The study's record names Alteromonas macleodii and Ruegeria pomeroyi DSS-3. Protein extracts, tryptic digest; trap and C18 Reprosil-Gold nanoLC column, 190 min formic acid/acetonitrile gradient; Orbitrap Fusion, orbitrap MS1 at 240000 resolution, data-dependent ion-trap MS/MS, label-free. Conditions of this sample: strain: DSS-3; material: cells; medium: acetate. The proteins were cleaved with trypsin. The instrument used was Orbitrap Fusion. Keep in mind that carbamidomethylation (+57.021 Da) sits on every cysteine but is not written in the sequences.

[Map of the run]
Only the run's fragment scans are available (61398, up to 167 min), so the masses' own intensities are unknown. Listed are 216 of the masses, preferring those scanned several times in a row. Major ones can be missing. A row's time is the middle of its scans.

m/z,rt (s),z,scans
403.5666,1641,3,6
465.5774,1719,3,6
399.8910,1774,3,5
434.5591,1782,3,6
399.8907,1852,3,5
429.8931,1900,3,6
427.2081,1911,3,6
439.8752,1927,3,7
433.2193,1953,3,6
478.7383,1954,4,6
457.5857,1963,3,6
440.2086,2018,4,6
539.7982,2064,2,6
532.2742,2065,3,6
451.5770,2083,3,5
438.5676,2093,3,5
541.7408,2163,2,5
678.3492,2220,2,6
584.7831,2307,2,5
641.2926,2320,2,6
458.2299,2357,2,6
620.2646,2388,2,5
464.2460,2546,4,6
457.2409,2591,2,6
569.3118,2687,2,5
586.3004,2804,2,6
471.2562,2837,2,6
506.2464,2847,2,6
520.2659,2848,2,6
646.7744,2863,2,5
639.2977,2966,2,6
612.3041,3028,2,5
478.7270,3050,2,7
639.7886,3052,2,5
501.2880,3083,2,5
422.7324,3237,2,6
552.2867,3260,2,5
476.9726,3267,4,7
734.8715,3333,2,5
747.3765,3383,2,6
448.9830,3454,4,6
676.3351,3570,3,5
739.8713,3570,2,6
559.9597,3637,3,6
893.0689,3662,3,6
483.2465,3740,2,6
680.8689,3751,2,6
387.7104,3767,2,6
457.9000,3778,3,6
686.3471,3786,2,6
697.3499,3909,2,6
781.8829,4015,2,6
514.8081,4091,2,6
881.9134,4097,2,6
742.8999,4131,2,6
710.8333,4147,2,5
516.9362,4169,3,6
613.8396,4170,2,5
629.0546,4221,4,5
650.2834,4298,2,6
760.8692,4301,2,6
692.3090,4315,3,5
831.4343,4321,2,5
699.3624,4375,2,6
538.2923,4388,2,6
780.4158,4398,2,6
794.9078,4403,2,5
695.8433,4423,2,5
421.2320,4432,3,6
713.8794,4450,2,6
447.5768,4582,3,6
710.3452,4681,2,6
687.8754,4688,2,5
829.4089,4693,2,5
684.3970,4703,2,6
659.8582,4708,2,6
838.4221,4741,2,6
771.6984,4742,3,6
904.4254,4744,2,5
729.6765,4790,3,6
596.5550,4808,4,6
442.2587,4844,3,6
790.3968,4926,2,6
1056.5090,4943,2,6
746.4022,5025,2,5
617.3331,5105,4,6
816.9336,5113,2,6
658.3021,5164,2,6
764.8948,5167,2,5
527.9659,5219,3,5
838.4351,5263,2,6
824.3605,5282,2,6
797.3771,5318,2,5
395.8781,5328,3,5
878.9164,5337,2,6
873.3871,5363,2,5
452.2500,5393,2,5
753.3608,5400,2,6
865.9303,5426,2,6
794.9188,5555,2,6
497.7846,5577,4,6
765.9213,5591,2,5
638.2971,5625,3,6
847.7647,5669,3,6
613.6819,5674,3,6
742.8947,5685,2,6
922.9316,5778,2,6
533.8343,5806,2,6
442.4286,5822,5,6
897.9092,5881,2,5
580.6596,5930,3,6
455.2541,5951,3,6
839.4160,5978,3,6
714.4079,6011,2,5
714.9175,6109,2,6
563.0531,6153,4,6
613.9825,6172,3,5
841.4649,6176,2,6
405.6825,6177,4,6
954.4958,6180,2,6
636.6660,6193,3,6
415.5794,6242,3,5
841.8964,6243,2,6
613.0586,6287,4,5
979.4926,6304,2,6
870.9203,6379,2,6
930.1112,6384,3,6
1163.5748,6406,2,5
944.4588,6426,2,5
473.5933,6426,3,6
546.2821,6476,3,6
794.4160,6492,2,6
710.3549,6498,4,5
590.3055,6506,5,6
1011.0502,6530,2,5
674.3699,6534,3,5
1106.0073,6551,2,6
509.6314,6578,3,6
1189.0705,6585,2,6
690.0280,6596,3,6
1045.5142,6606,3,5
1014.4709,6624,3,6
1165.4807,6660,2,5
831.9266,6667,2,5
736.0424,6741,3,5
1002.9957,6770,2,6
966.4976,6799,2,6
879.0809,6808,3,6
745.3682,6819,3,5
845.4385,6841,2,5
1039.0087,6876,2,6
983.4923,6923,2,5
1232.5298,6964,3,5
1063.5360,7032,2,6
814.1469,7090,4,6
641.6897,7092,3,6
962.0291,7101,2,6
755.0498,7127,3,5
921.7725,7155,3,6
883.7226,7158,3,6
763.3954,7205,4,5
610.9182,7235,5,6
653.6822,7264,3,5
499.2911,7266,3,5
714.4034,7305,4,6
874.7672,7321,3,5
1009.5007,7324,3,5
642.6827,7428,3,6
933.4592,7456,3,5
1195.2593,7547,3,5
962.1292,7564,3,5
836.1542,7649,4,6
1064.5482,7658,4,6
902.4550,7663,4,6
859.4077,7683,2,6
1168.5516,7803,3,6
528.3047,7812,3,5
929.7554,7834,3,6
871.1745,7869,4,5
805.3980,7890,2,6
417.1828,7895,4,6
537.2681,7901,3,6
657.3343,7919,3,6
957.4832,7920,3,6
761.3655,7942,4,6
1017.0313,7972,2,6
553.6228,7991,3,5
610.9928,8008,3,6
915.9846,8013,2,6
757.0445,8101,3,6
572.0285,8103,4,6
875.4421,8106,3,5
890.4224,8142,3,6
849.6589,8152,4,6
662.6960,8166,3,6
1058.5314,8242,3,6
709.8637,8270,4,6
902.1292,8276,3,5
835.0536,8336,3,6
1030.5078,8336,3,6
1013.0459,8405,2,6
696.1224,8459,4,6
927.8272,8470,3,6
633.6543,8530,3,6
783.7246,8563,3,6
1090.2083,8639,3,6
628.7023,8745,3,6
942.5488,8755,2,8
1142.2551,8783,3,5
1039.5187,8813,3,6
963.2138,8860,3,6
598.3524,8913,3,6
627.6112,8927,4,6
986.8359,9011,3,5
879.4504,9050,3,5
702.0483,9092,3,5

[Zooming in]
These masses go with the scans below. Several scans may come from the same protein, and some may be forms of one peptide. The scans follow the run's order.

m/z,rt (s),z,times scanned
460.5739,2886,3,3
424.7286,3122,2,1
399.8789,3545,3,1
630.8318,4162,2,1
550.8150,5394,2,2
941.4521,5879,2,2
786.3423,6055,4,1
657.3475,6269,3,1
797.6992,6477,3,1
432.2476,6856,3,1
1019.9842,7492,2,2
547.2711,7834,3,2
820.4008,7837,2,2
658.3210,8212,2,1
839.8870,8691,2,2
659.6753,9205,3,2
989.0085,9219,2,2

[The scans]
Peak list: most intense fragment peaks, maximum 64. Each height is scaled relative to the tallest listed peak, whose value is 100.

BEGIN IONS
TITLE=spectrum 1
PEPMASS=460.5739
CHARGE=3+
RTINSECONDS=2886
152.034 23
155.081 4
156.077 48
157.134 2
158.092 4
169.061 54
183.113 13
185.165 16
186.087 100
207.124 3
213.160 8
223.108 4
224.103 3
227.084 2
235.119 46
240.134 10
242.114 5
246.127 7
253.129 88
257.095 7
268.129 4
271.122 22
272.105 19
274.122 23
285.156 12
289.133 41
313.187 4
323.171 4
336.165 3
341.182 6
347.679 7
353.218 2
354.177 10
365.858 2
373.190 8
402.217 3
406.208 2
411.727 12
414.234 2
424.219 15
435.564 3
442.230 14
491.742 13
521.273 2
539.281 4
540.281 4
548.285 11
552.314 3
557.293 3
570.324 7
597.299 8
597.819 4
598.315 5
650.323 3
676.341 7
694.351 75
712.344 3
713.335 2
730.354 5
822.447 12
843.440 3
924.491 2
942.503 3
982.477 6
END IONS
Hits: none found

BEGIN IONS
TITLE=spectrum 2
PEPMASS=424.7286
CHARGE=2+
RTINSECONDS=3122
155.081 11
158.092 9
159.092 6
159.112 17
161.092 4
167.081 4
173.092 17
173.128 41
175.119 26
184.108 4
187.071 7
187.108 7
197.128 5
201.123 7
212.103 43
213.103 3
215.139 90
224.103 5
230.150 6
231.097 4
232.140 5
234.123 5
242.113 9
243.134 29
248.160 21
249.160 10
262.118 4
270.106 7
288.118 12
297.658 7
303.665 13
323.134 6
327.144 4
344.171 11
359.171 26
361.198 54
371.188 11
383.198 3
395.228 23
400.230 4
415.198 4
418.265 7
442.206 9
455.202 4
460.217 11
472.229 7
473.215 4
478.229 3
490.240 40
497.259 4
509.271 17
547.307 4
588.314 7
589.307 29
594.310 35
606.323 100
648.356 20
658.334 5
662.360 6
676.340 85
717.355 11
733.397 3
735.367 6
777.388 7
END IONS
Hits:
#1 IEPNFTK	confident, 99%
From: Na(+)-translocating NADH-quinone reductase subunit B (nqrB, Q5LLJ0)
Interpreted peaks:
a2	215.14
y2-18	230.15
b2	243.13
y2	248.16
y5^2	303.67
PNF internal	359.17
y3	395.23
PNFT internal	460.22
y4	509.27
y5-18	588.31
y5	606.32
y6-18	717.36
y6	735.37
Apparently also in the isolation window: ATSVEWR, 2+, precursor 424.72. Ions: b2 173.09, y1 175.12, y2 361.20, y3 490.24, y4 589.31, y5 676.34, y6 777.39

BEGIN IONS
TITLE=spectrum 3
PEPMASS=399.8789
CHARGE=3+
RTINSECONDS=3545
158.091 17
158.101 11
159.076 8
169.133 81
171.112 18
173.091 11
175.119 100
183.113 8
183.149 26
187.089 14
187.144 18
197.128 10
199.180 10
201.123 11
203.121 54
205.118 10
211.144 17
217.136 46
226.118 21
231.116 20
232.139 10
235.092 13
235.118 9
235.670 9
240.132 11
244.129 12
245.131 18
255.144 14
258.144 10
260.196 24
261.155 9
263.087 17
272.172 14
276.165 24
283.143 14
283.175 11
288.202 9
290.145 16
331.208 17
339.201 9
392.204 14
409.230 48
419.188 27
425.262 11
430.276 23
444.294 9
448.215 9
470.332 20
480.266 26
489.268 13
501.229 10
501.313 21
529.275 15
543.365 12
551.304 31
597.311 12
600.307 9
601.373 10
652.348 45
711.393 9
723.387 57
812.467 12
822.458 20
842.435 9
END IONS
Hits:
#1 IMMVATAAPHR	confident, 99%
From: Molybdopterin synthase catalytic subunit (SPO3633, Q5LMD1)
Interpreted peaks:
y1-17	158.09
y1	175.12
y3^2	205.12
a2	217.14
ATA-18 internal	226.12
AAP internal	240.13
ATA internal	244.13
b2	245.13
y3-17	392.20
y3	409.23
y4	480.27
y5	551.30
y6	652.35
y7	723.39
y8	822.46

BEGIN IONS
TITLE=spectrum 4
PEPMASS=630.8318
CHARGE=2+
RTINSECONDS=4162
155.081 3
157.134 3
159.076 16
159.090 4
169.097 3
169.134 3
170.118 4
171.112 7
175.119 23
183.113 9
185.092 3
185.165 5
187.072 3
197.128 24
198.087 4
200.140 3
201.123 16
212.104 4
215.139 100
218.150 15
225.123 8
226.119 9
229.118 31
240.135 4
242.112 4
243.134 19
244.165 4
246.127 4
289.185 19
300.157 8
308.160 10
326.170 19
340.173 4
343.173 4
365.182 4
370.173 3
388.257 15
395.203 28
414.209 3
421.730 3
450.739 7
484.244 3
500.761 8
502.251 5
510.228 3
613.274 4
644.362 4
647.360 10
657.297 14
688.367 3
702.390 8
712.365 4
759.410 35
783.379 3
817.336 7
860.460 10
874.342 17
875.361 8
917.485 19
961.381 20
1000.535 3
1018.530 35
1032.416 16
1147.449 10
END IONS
Hits:
#1 EITGTGAGWVAAK	confident, 99%
From: Molybdopterin synthase catalytic subunit (SPO3633, Q5LMD1)
Interpreted peaks:
TG internal	159.08
W immonium	159.09
VA internal	171.11
y2-18	200.14
y2-17	201.12
a2	215.14
y2	218.15
b2-18	225.12
b2	243.13
y3	289.19
b3-18	326.17
y4	388.26
y9-18^2	421.73
y10-17^2	450.74
b5-18	484.24
y11-18^2	500.76
b5	502.25
y7	702.39
y8	759.41
y9	860.46
y10	917.49
y11-18	1000.54
y11	1018.53

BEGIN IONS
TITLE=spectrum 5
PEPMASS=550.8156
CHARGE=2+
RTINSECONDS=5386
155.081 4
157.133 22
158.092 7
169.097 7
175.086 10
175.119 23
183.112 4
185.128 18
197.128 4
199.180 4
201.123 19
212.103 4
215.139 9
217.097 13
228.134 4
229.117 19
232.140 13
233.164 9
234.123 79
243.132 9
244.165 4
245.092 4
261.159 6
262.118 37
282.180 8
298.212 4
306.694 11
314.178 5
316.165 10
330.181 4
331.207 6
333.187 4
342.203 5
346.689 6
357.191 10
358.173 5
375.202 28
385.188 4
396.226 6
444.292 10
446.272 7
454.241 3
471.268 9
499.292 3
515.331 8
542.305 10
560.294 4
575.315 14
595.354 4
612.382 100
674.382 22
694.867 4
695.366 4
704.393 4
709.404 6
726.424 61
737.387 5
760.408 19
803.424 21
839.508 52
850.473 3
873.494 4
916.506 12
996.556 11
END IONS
Hits:
#1 NFLNPALVGR	confident, 99%
From: Na(+)-translocating NADH-quinone reductase subunit B (nqrB, Q5LLJ0)
Interpreted peaks:
AL-28 internal	157.13
y1-17	158.09
PA internal	169.10
y1	175.12
AL internal	185.13
NP internal	212.10
LN internal	228.13
y2	232.14
FL-28 internal	233.16
a2	234.12
b2-17	245.09
FL internal	261.16
b2	262.12
PAL internal	282.18
y6^2	306.69
y3-17	314.18
y3	331.21
b3-18	357.19
b3-17	358.17
b3	375.20
LNPA internal	396.23
y4	444.29
y5	515.33
parent-17^2	542.31
y6-17	595.35
y6	612.38
y7-17	709.40
y7	726.42
y8	839.51

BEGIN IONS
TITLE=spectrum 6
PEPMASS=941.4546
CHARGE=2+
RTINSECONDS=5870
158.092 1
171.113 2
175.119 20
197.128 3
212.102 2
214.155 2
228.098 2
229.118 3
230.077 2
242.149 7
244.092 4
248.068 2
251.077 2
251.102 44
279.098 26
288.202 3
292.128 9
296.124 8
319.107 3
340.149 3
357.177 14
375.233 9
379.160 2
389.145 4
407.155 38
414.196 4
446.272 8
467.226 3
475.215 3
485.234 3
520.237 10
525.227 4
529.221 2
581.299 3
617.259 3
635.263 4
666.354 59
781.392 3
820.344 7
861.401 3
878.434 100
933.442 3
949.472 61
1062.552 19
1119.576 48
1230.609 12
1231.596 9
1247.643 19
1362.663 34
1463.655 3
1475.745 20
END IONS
Hits:
#1 DYQLDQGLAPDGYASLR	confident, 99%
From: Peptidoglycan binding domain protein (SPO3488, Q5LMS4)
Interpreted peaks:
y1-17	158.09
GL internal	171.11
y1	175.12
QL-28 internal	214.16
LD internal	229.12
QL internal	242.15
DQ internal	244.09
a2	251.10
b2	279.10
y2	288.20
YQ internal	292.13
QLD internal	357.18
y3	375.23
a3	379.16
b3-18	389.15
b3	407.16
LDQG internal	414.20
y4	446.27
QLDQ internal	485.23
b4	520.24
b5-18	617.26
b5	635.26
y6	666.35
b7	820.34
y8-17	861.40
y8	878.43
y9	949.47
y10	1062.55
y11	1119.58
y12-17	1230.61
y12	1247.64
y13	1362.66
y14	1475.75

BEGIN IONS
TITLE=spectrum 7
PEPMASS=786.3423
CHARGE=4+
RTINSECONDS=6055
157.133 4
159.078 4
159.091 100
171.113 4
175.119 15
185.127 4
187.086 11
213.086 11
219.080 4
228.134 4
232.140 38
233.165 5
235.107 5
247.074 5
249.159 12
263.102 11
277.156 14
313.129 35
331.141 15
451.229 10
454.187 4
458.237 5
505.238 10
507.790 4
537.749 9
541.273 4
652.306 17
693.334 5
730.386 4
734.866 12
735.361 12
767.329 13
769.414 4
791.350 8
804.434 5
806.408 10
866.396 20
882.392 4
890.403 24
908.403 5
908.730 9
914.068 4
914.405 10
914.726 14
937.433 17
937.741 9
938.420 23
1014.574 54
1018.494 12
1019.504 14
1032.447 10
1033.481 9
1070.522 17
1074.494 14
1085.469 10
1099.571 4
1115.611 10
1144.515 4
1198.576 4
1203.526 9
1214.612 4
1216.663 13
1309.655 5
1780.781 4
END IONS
Hits:
#1 GSWAGAMGHTQFMPTSYQEHAVDFTGDGR via the M+1 peak	likely, 70%
#2 GSWAGAMGHTQ(+0.98)FMPTSYQEHAVDFTGDGR	unlikely, 20%
From: Peptidoglycan binding domain protein (SPO3488, Q5LMS4)
Interpreted peaks for the leading candidate:
W immonium	159.09
AV internal	171.11
y1	175.12
y2	232.14
DF-28 internal	235.11
DF internal	263.10
b3-18	313.13
b3	331.14
y5	505.24
y10^2	537.75
y6	652.31
y7	767.33
y14^2	791.35
y8	866.40
y16^2	890.40
y25^3	914.07
y25^3 iso1	914.41
y9	937.43
y26^3	937.74
y10	1074.49
y11	1203.53

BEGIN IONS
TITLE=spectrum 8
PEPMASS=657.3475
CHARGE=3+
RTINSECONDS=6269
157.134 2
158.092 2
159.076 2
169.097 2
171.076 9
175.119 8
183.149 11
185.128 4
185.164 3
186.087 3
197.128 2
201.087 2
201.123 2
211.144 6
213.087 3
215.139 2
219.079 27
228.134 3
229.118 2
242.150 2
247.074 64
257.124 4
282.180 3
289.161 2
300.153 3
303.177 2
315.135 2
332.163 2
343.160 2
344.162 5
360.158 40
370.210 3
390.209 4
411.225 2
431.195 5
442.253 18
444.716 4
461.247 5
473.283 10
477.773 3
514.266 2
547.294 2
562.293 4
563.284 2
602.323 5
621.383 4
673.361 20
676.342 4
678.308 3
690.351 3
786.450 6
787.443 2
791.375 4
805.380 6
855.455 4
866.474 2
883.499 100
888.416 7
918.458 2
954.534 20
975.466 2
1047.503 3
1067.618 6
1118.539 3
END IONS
Hits:
#1 AGQIAAVGALAEIDQTAGTGR	probable, 90%
From: Acetyltransferase, GNAT family (SPOA0139, Q5LL88)
Interpreted peaks:
y1-17	158.09
y1	175.12
b3	257.12
b4	370.21
y4	390.21
y5	461.25
y6	562.29
y7	690.35
y8	805.38
y9	918.46
y10	1047.50
y11	1118.54
Apparently also in the isolation window: DMLAPIAEGLGAR, 2+, precursor 657.35. Ions: b2 247.07, y3 303.18, b3 360.16, b4 431.20, y5 473.28, y6 602.32, y7 673.36, y8 786.45, y9 883.50, y10 954.53, y11 1067.62

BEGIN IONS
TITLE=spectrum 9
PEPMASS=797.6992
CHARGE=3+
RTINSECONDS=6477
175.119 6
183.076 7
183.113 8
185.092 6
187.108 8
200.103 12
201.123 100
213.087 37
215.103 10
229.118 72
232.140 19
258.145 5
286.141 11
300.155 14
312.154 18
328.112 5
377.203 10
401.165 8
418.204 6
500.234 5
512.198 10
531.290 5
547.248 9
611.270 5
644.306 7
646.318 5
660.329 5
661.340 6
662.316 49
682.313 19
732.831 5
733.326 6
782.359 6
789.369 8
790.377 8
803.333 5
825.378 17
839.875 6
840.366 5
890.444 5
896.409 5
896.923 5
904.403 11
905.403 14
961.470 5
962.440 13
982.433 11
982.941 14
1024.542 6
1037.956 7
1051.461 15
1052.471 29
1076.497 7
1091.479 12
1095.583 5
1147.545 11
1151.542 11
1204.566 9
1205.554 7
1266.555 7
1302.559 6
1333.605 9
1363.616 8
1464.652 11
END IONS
Hits:
#1 DLAQGDLDVMEIEHYPGMTEK	confident, 99%
From: Molybdopterin synthase catalytic subunit (SPO3633, Q5LMD1)
Interpreted peaks:
AQ internal	200.10
a2	201.12
b2	229.12
y2-18	258.15
b3	300.16
y3	377.20
GDLD internal	401.17
y5-18	547.25
y6-18	644.31
y6	662.32
y12^2	732.83
y12^2 iso1	733.33
y13^2	782.36
y7	825.38
y14^2	839.88
y15^2	896.41
b16-17^2	905.40
y8	962.44
y17^2	982.43
y17^2 iso1	982.94
y18-17^2	1037.96
y9	1091.48
y10	1204.57
y11	1333.61
y12	1464.65
Apparently also in the isolation window: DVAYADAMIDLGEGR, 2+, precursor 798.37. Ions: y1 175.12, b2 215.10, y2 232.14, b3 286.14, y4 418.20, y5 531.29, y6 646.32, y8 890.44, y9 961.47, y10 1076.50, y11 1147.55

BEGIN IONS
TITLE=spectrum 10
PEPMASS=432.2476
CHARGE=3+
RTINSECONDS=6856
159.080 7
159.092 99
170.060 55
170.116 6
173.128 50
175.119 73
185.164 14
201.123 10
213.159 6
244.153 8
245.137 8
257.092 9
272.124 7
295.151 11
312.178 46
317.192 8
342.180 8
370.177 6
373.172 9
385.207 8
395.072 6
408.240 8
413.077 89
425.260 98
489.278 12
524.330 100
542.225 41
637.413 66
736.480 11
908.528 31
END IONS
Hits:
#1 WSLGDVLVIHR	confident, 99%
From: Molybdopterin synthase catalytic subunit (SPO3633, Q5LMD1)
Interpreted peaks:
W immonium	159.09
SL-28 internal	173.13
y1	175.12
VL-28 internal	185.16
SL internal	201.12
VL internal	213.16
GDV internal	272.12
y2-17	295.15
y2	312.18
SLGD internal	373.17
LGDV internal	385.21
y3-17	408.24
y3	425.26
y4	524.33
y5	637.41
y6	736.48
y8	908.53

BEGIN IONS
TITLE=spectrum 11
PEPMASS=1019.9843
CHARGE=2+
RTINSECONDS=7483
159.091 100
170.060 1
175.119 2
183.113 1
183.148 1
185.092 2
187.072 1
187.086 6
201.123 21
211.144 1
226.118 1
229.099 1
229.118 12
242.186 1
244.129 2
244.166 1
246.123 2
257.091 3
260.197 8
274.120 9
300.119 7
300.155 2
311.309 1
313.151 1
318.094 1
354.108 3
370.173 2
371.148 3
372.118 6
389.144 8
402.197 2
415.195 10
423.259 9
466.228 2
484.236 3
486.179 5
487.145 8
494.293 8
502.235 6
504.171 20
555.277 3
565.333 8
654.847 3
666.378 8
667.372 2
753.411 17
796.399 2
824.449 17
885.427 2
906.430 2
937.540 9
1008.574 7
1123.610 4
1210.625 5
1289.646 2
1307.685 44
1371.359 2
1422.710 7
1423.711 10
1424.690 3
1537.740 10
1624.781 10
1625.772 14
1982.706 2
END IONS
Hits:
#1 DIWSDDPSDALASTAAYLK	confident, 99%
From: Peptidoglycan binding domain protein (SPO3488, Q5LMS4)
Interpreted peaks:
W immonium	159.09
PS internal	185.09
DA internal	187.07
a2	201.12
TAA-18 internal	226.12
b2	229.12
y2-18	242.19
TAA internal	244.13
WS-28 internal	246.12
y2	260.20
WS internal	274.12
DPS internal	300.12
DAL internal	300.16
SDD internal	318.09
WSD internal	389.14
b3	415.20
y3	423.26
y4	494.29
b4	502.24
WSDD internal	504.17
PSDALA internal	555.28
y5	565.33
y6	666.38
y7	753.41
y8	824.45
y9	937.54
y10	1008.57
y11	1123.61
y12	1210.63
y13	1307.69
y14	1422.71
y14 iso1	1423.71
y15	1537.74
y16	1624.78
y16 iso1	1625.77

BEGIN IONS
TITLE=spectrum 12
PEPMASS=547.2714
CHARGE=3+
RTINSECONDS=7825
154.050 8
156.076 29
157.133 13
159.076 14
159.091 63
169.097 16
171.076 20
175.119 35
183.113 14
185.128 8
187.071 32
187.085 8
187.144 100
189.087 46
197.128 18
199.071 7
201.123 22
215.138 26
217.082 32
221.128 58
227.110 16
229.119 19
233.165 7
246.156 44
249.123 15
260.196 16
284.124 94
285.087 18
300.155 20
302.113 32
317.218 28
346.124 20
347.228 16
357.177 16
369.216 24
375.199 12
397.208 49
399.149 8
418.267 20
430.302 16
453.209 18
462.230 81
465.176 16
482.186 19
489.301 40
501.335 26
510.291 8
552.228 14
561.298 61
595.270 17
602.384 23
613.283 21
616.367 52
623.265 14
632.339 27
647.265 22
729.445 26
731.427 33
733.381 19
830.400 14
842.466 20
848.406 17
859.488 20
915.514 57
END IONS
Hits:
#1 TIWDYLDTAVSEAR	confident, 99%
From: Peptidoglycan binding domain protein (SPO3488, Q5LMS4)
Interpreted peaks:
W immonium	159.09
y1	175.12
a2	187.14
b2-18	197.13
b2	215.14
y2	246.16
y3	375.20
y4	462.23
WDY internal	465.18
y5	561.30
y6	632.34
y7	733.38
y8-18	830.40
y8	848.41
Apparently also in the isolation window: SEPADLIGEIDALGIK, 3+, precursor 547.63. Ions: b2 217.08, y2 260.20, y3 317.22, y4 430.30, y5 501.34, b6 613.28, y6 616.37, y7 729.45, y9 915.51

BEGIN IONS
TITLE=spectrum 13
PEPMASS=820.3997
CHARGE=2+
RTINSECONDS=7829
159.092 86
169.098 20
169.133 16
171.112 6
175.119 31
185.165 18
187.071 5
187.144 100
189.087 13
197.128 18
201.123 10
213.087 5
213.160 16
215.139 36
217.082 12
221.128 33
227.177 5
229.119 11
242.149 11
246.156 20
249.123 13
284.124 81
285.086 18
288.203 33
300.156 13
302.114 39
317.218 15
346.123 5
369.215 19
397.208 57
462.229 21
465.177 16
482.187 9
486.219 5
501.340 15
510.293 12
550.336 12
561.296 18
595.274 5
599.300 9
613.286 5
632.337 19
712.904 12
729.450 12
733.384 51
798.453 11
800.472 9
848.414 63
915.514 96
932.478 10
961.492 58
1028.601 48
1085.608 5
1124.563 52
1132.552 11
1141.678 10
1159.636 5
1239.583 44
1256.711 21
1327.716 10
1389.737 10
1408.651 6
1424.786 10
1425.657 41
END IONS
Same neutral mass as scan 12, in a different charge state and at about the same time. Shared peaks include scan 12's b2, y1, y2, y4, y5, y6, y7 and y8.
Hits:
#1 TIWDYLDTAVSEAR	confident, 99%
From: Peptidoglycan binding domain protein (SPO3488, Q5LMS4)
Interpreted peaks:
W immonium	159.09
AV internal	171.11
y1	175.12
a2	187.14
b2-18	197.13
LD-28 internal	201.12
b2	215.14
LD internal	229.12
y2	246.16
WD internal	302.11
y4	462.23
WDY internal	465.18
y5	561.30
y6	632.34
y7	733.38
y8	848.41
y9	961.49
y10	1124.56
y11	1239.58
y12-17	1408.65
y12	1425.66
Apparently also in the isolation window: SEPADLIGEIDALGIK, 2+, precursor 820.94. Ions: b2 217.08, y3 317.22, y5 501.34, b6 613.29, y7 729.45, y9 915.51, y10 1028.60, y11 1141.68, y12 1256.71

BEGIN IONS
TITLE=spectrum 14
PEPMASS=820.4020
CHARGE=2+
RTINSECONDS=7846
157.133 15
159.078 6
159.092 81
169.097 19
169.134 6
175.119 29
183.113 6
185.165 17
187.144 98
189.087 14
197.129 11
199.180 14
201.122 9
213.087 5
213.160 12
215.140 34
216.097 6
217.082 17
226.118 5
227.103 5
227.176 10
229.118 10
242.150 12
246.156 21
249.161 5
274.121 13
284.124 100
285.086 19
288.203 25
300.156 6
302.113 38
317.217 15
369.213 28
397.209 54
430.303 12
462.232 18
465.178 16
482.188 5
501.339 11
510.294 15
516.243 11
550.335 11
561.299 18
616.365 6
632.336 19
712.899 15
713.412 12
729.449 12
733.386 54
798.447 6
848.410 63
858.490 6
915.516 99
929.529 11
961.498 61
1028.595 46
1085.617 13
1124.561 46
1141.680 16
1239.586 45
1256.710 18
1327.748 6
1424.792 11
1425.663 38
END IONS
The same neutral mass as scan 12, at another charge and at about the same time. Recurring here: that scan's b2, y1, y2, y4, y5, y6, y7 and y8.
Hits:
#1 TIWDYLDTAVSEAR	confident, 99%
From: Peptidoglycan binding domain protein (SPO3488, Q5LMS4)
Interpreted peaks:
W immonium	159.09
y1	175.12
a2	187.14
b2-18	197.13
LD-28 internal	201.12
b2	215.14
LD internal	229.12
y2	246.16
WD-28 internal	274.12
WD internal	302.11
y4	462.23
WDY internal	465.18
b4	516.24
y5	561.30
y6	632.34
y7	733.39
y8	848.41
y9	961.50
y10	1124.56
y11	1239.59
y12	1425.66
Apparently also in the isolation window: SEPADLIGEIDALGIK, 2+, precursor 820.94. Ions: b2 217.08, y3 317.22, y4 430.30, y5 501.34, y6 616.37, y7 729.45, y8 858.49, y9 915.52, y10 1028.60, y11 1141.68, y12 1256.71, y13 1327.75, y14 1424.79

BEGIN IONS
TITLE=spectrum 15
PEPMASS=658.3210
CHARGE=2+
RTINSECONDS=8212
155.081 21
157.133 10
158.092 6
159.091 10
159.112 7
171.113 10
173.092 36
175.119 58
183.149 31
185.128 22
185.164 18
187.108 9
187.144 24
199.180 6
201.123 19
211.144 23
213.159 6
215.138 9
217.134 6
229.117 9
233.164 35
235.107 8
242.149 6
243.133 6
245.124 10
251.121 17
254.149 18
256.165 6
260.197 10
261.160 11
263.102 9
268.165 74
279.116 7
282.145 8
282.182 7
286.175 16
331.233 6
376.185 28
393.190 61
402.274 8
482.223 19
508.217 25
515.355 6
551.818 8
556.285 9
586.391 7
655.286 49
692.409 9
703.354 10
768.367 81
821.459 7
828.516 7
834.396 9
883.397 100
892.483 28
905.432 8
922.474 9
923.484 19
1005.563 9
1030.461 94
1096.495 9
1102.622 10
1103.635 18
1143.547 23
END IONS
Hits:
#1 ATLFDLFDMSR	confident, 99%
From: Acetyltransferase, GNAT family (SPOA0139, Q5LL88)
Interpreted peaks:
b2-18	155.08
y1-17	158.09
b2	173.09
y1	175.12
TL-28 internal	187.14
DL-28 internal	201.12
TL internal	215.14
DL internal	229.12
LF-28 internal	233.16
FD-28 internal	235.11
y2-17	245.12
LF internal	261.16
FD internal	263.10
b3-18	268.17
b3	286.18
LFD internal	376.19
y3	393.19
y4	508.22
y5	655.29
y6	768.37
y7	883.40
b8-18	905.43
y8	1030.46
y9	1143.55

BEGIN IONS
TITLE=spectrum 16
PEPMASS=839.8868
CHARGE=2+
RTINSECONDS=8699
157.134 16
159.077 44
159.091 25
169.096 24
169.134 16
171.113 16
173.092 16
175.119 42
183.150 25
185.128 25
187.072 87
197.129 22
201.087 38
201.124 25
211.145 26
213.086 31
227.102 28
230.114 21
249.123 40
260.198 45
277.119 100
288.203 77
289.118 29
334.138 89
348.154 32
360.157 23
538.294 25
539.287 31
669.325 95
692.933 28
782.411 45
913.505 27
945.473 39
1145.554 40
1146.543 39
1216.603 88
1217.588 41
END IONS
Hits:
#1 DAFEAAEYLMDYLK	confident, 99%
From: Molybdopterin synthase catalytic subunit (SPO3633, Q5LMD1)
Interpreted peaks:
a2	159.08
EA-28 internal	173.09
b2	187.07
EA internal	201.09
FE-28 internal	249.12
y2	260.20
FE internal	277.12
b3	334.14
AFE internal	348.15
LMD internal	360.16
y4	538.29
y5	669.33
y6	782.41
y7	945.47
y9	1145.55
y10	1216.60

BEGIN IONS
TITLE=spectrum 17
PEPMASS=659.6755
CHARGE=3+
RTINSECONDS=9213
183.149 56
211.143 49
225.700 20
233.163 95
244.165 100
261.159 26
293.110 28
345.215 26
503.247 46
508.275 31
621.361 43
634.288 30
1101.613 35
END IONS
Hits:
#1 LFPIYEMVESFIYTPK	probable, 90%
From: Na(+)-translocating NADH-quinone reductase subunit B (nqrB, Q5LLJ0)
Interpreted peaks:
PI-28 internal	183.15
PI internal	211.14
a2	233.16
y2	244.17
b2	261.16
YE internal	293.11
y3	345.22
PIYE internal	503.25
y4	508.28
y5	621.36
PIYEM internal	634.29

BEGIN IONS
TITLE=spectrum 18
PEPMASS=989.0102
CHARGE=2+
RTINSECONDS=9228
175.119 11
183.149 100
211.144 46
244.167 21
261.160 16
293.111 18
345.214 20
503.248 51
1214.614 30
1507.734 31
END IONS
The same neutral mass as scan 17, in a different charge state and at about the same time. Shared peaks include that scan's b2, y2 and y3.
Hits:
#1 LFPIYEMVESFIYTPK	probable, 90%
From: Na(+)-translocating NADH-quinone reductase subunit B (nqrB, Q5LLJ0)
Interpreted peaks:
y2	244.17
b2	261.16
y3	345.21
PIYE internal	503.25
y10	1214.61

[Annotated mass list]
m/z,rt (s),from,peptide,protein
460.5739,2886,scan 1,unlabelled,-
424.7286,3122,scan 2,IEPNFTK,nqrB
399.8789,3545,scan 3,IMMVATAAPHR,Molybdopterin synthase catalytic subunit (Q5LMD1)
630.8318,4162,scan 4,EITGTGAGWVAAK,Molybdopterin synthase catalytic subunit (Q5LMD1)
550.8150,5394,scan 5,NFLNPALVGR,nqrB
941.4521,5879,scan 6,DYQLDQGLAPDGYASLR,Peptidoglycan binding domain protein (Q5LMS4)
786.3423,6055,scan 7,GSWAGAMGHTQFMPTSYQEHAVDFTGDGR via the M+1 peak (uncertain),Peptidoglycan binding domain protein (Q5LMS4)
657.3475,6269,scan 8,AGQIAAVGALAEIDQTAGTGR,"Acetyltransferase, GNAT family (Q5LL88)"
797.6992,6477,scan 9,DLAQGDLDVMEIEHYPGMTEK,Molybdopterin synthase catalytic subunit (Q5LMD1)
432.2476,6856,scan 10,WSLGDVLVIHR,Molybdopterin synthase catalytic subunit (Q5LMD1)
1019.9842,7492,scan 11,DIWSDDPSDALASTAAYLK,Peptidoglycan binding domain protein (Q5LMS4)
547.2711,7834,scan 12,TIWDYLDTAVSEAR,Peptidoglycan binding domain protein (Q5LMS4)
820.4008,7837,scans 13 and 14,TIWDYLDTAVSEAR,Peptidoglycan binding domain protein (Q5LMS4)
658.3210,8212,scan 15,ATLFDLFDMSR,"Acetyltransferase, GNAT family (Q5LL88)"
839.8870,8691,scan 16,DAFEAAEYLMDYLK,Molybdopterin synthase catalytic subunit (Q5LMD1)
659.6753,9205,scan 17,LFPIYEMVESFIYTPK,nqrB
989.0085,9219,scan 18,LFPIYEMVESFIYTPK,nqrB

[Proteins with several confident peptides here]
- Scans 2, 5, 17 and 18: 3 peptides of Na(+)-translocating NADH-quinone reductase subunit B (nqrB, Q5LLJ0). These scans cover residues 10-16, 23-38 and 193-202 of its 402 residues.
- Scans 3, 4, 9, 10 and 16: 5 peptides of Molybdopterin synthase catalytic subunit (SPO3633, Q5LMD1). These scans cover residues 38-58, 71-81, 91-101, 103-116 and 125-137 of its 147 residues.
- Scans 6, 7, 11, 12, 13 and 14: 4 peptides of Peptidoglycan binding domain protein (SPO3488, Q5LMS4). These scans cover residues 99-112, 200-228, 230-248 and 398-414 of its 423 residues.
- Scans 8 and 15: 2 peptides of Acetyltransferase, GNAT family (SPOA0139, Q5LL88). These scans cover residues 4-14 and 64-84 of its 159 residues.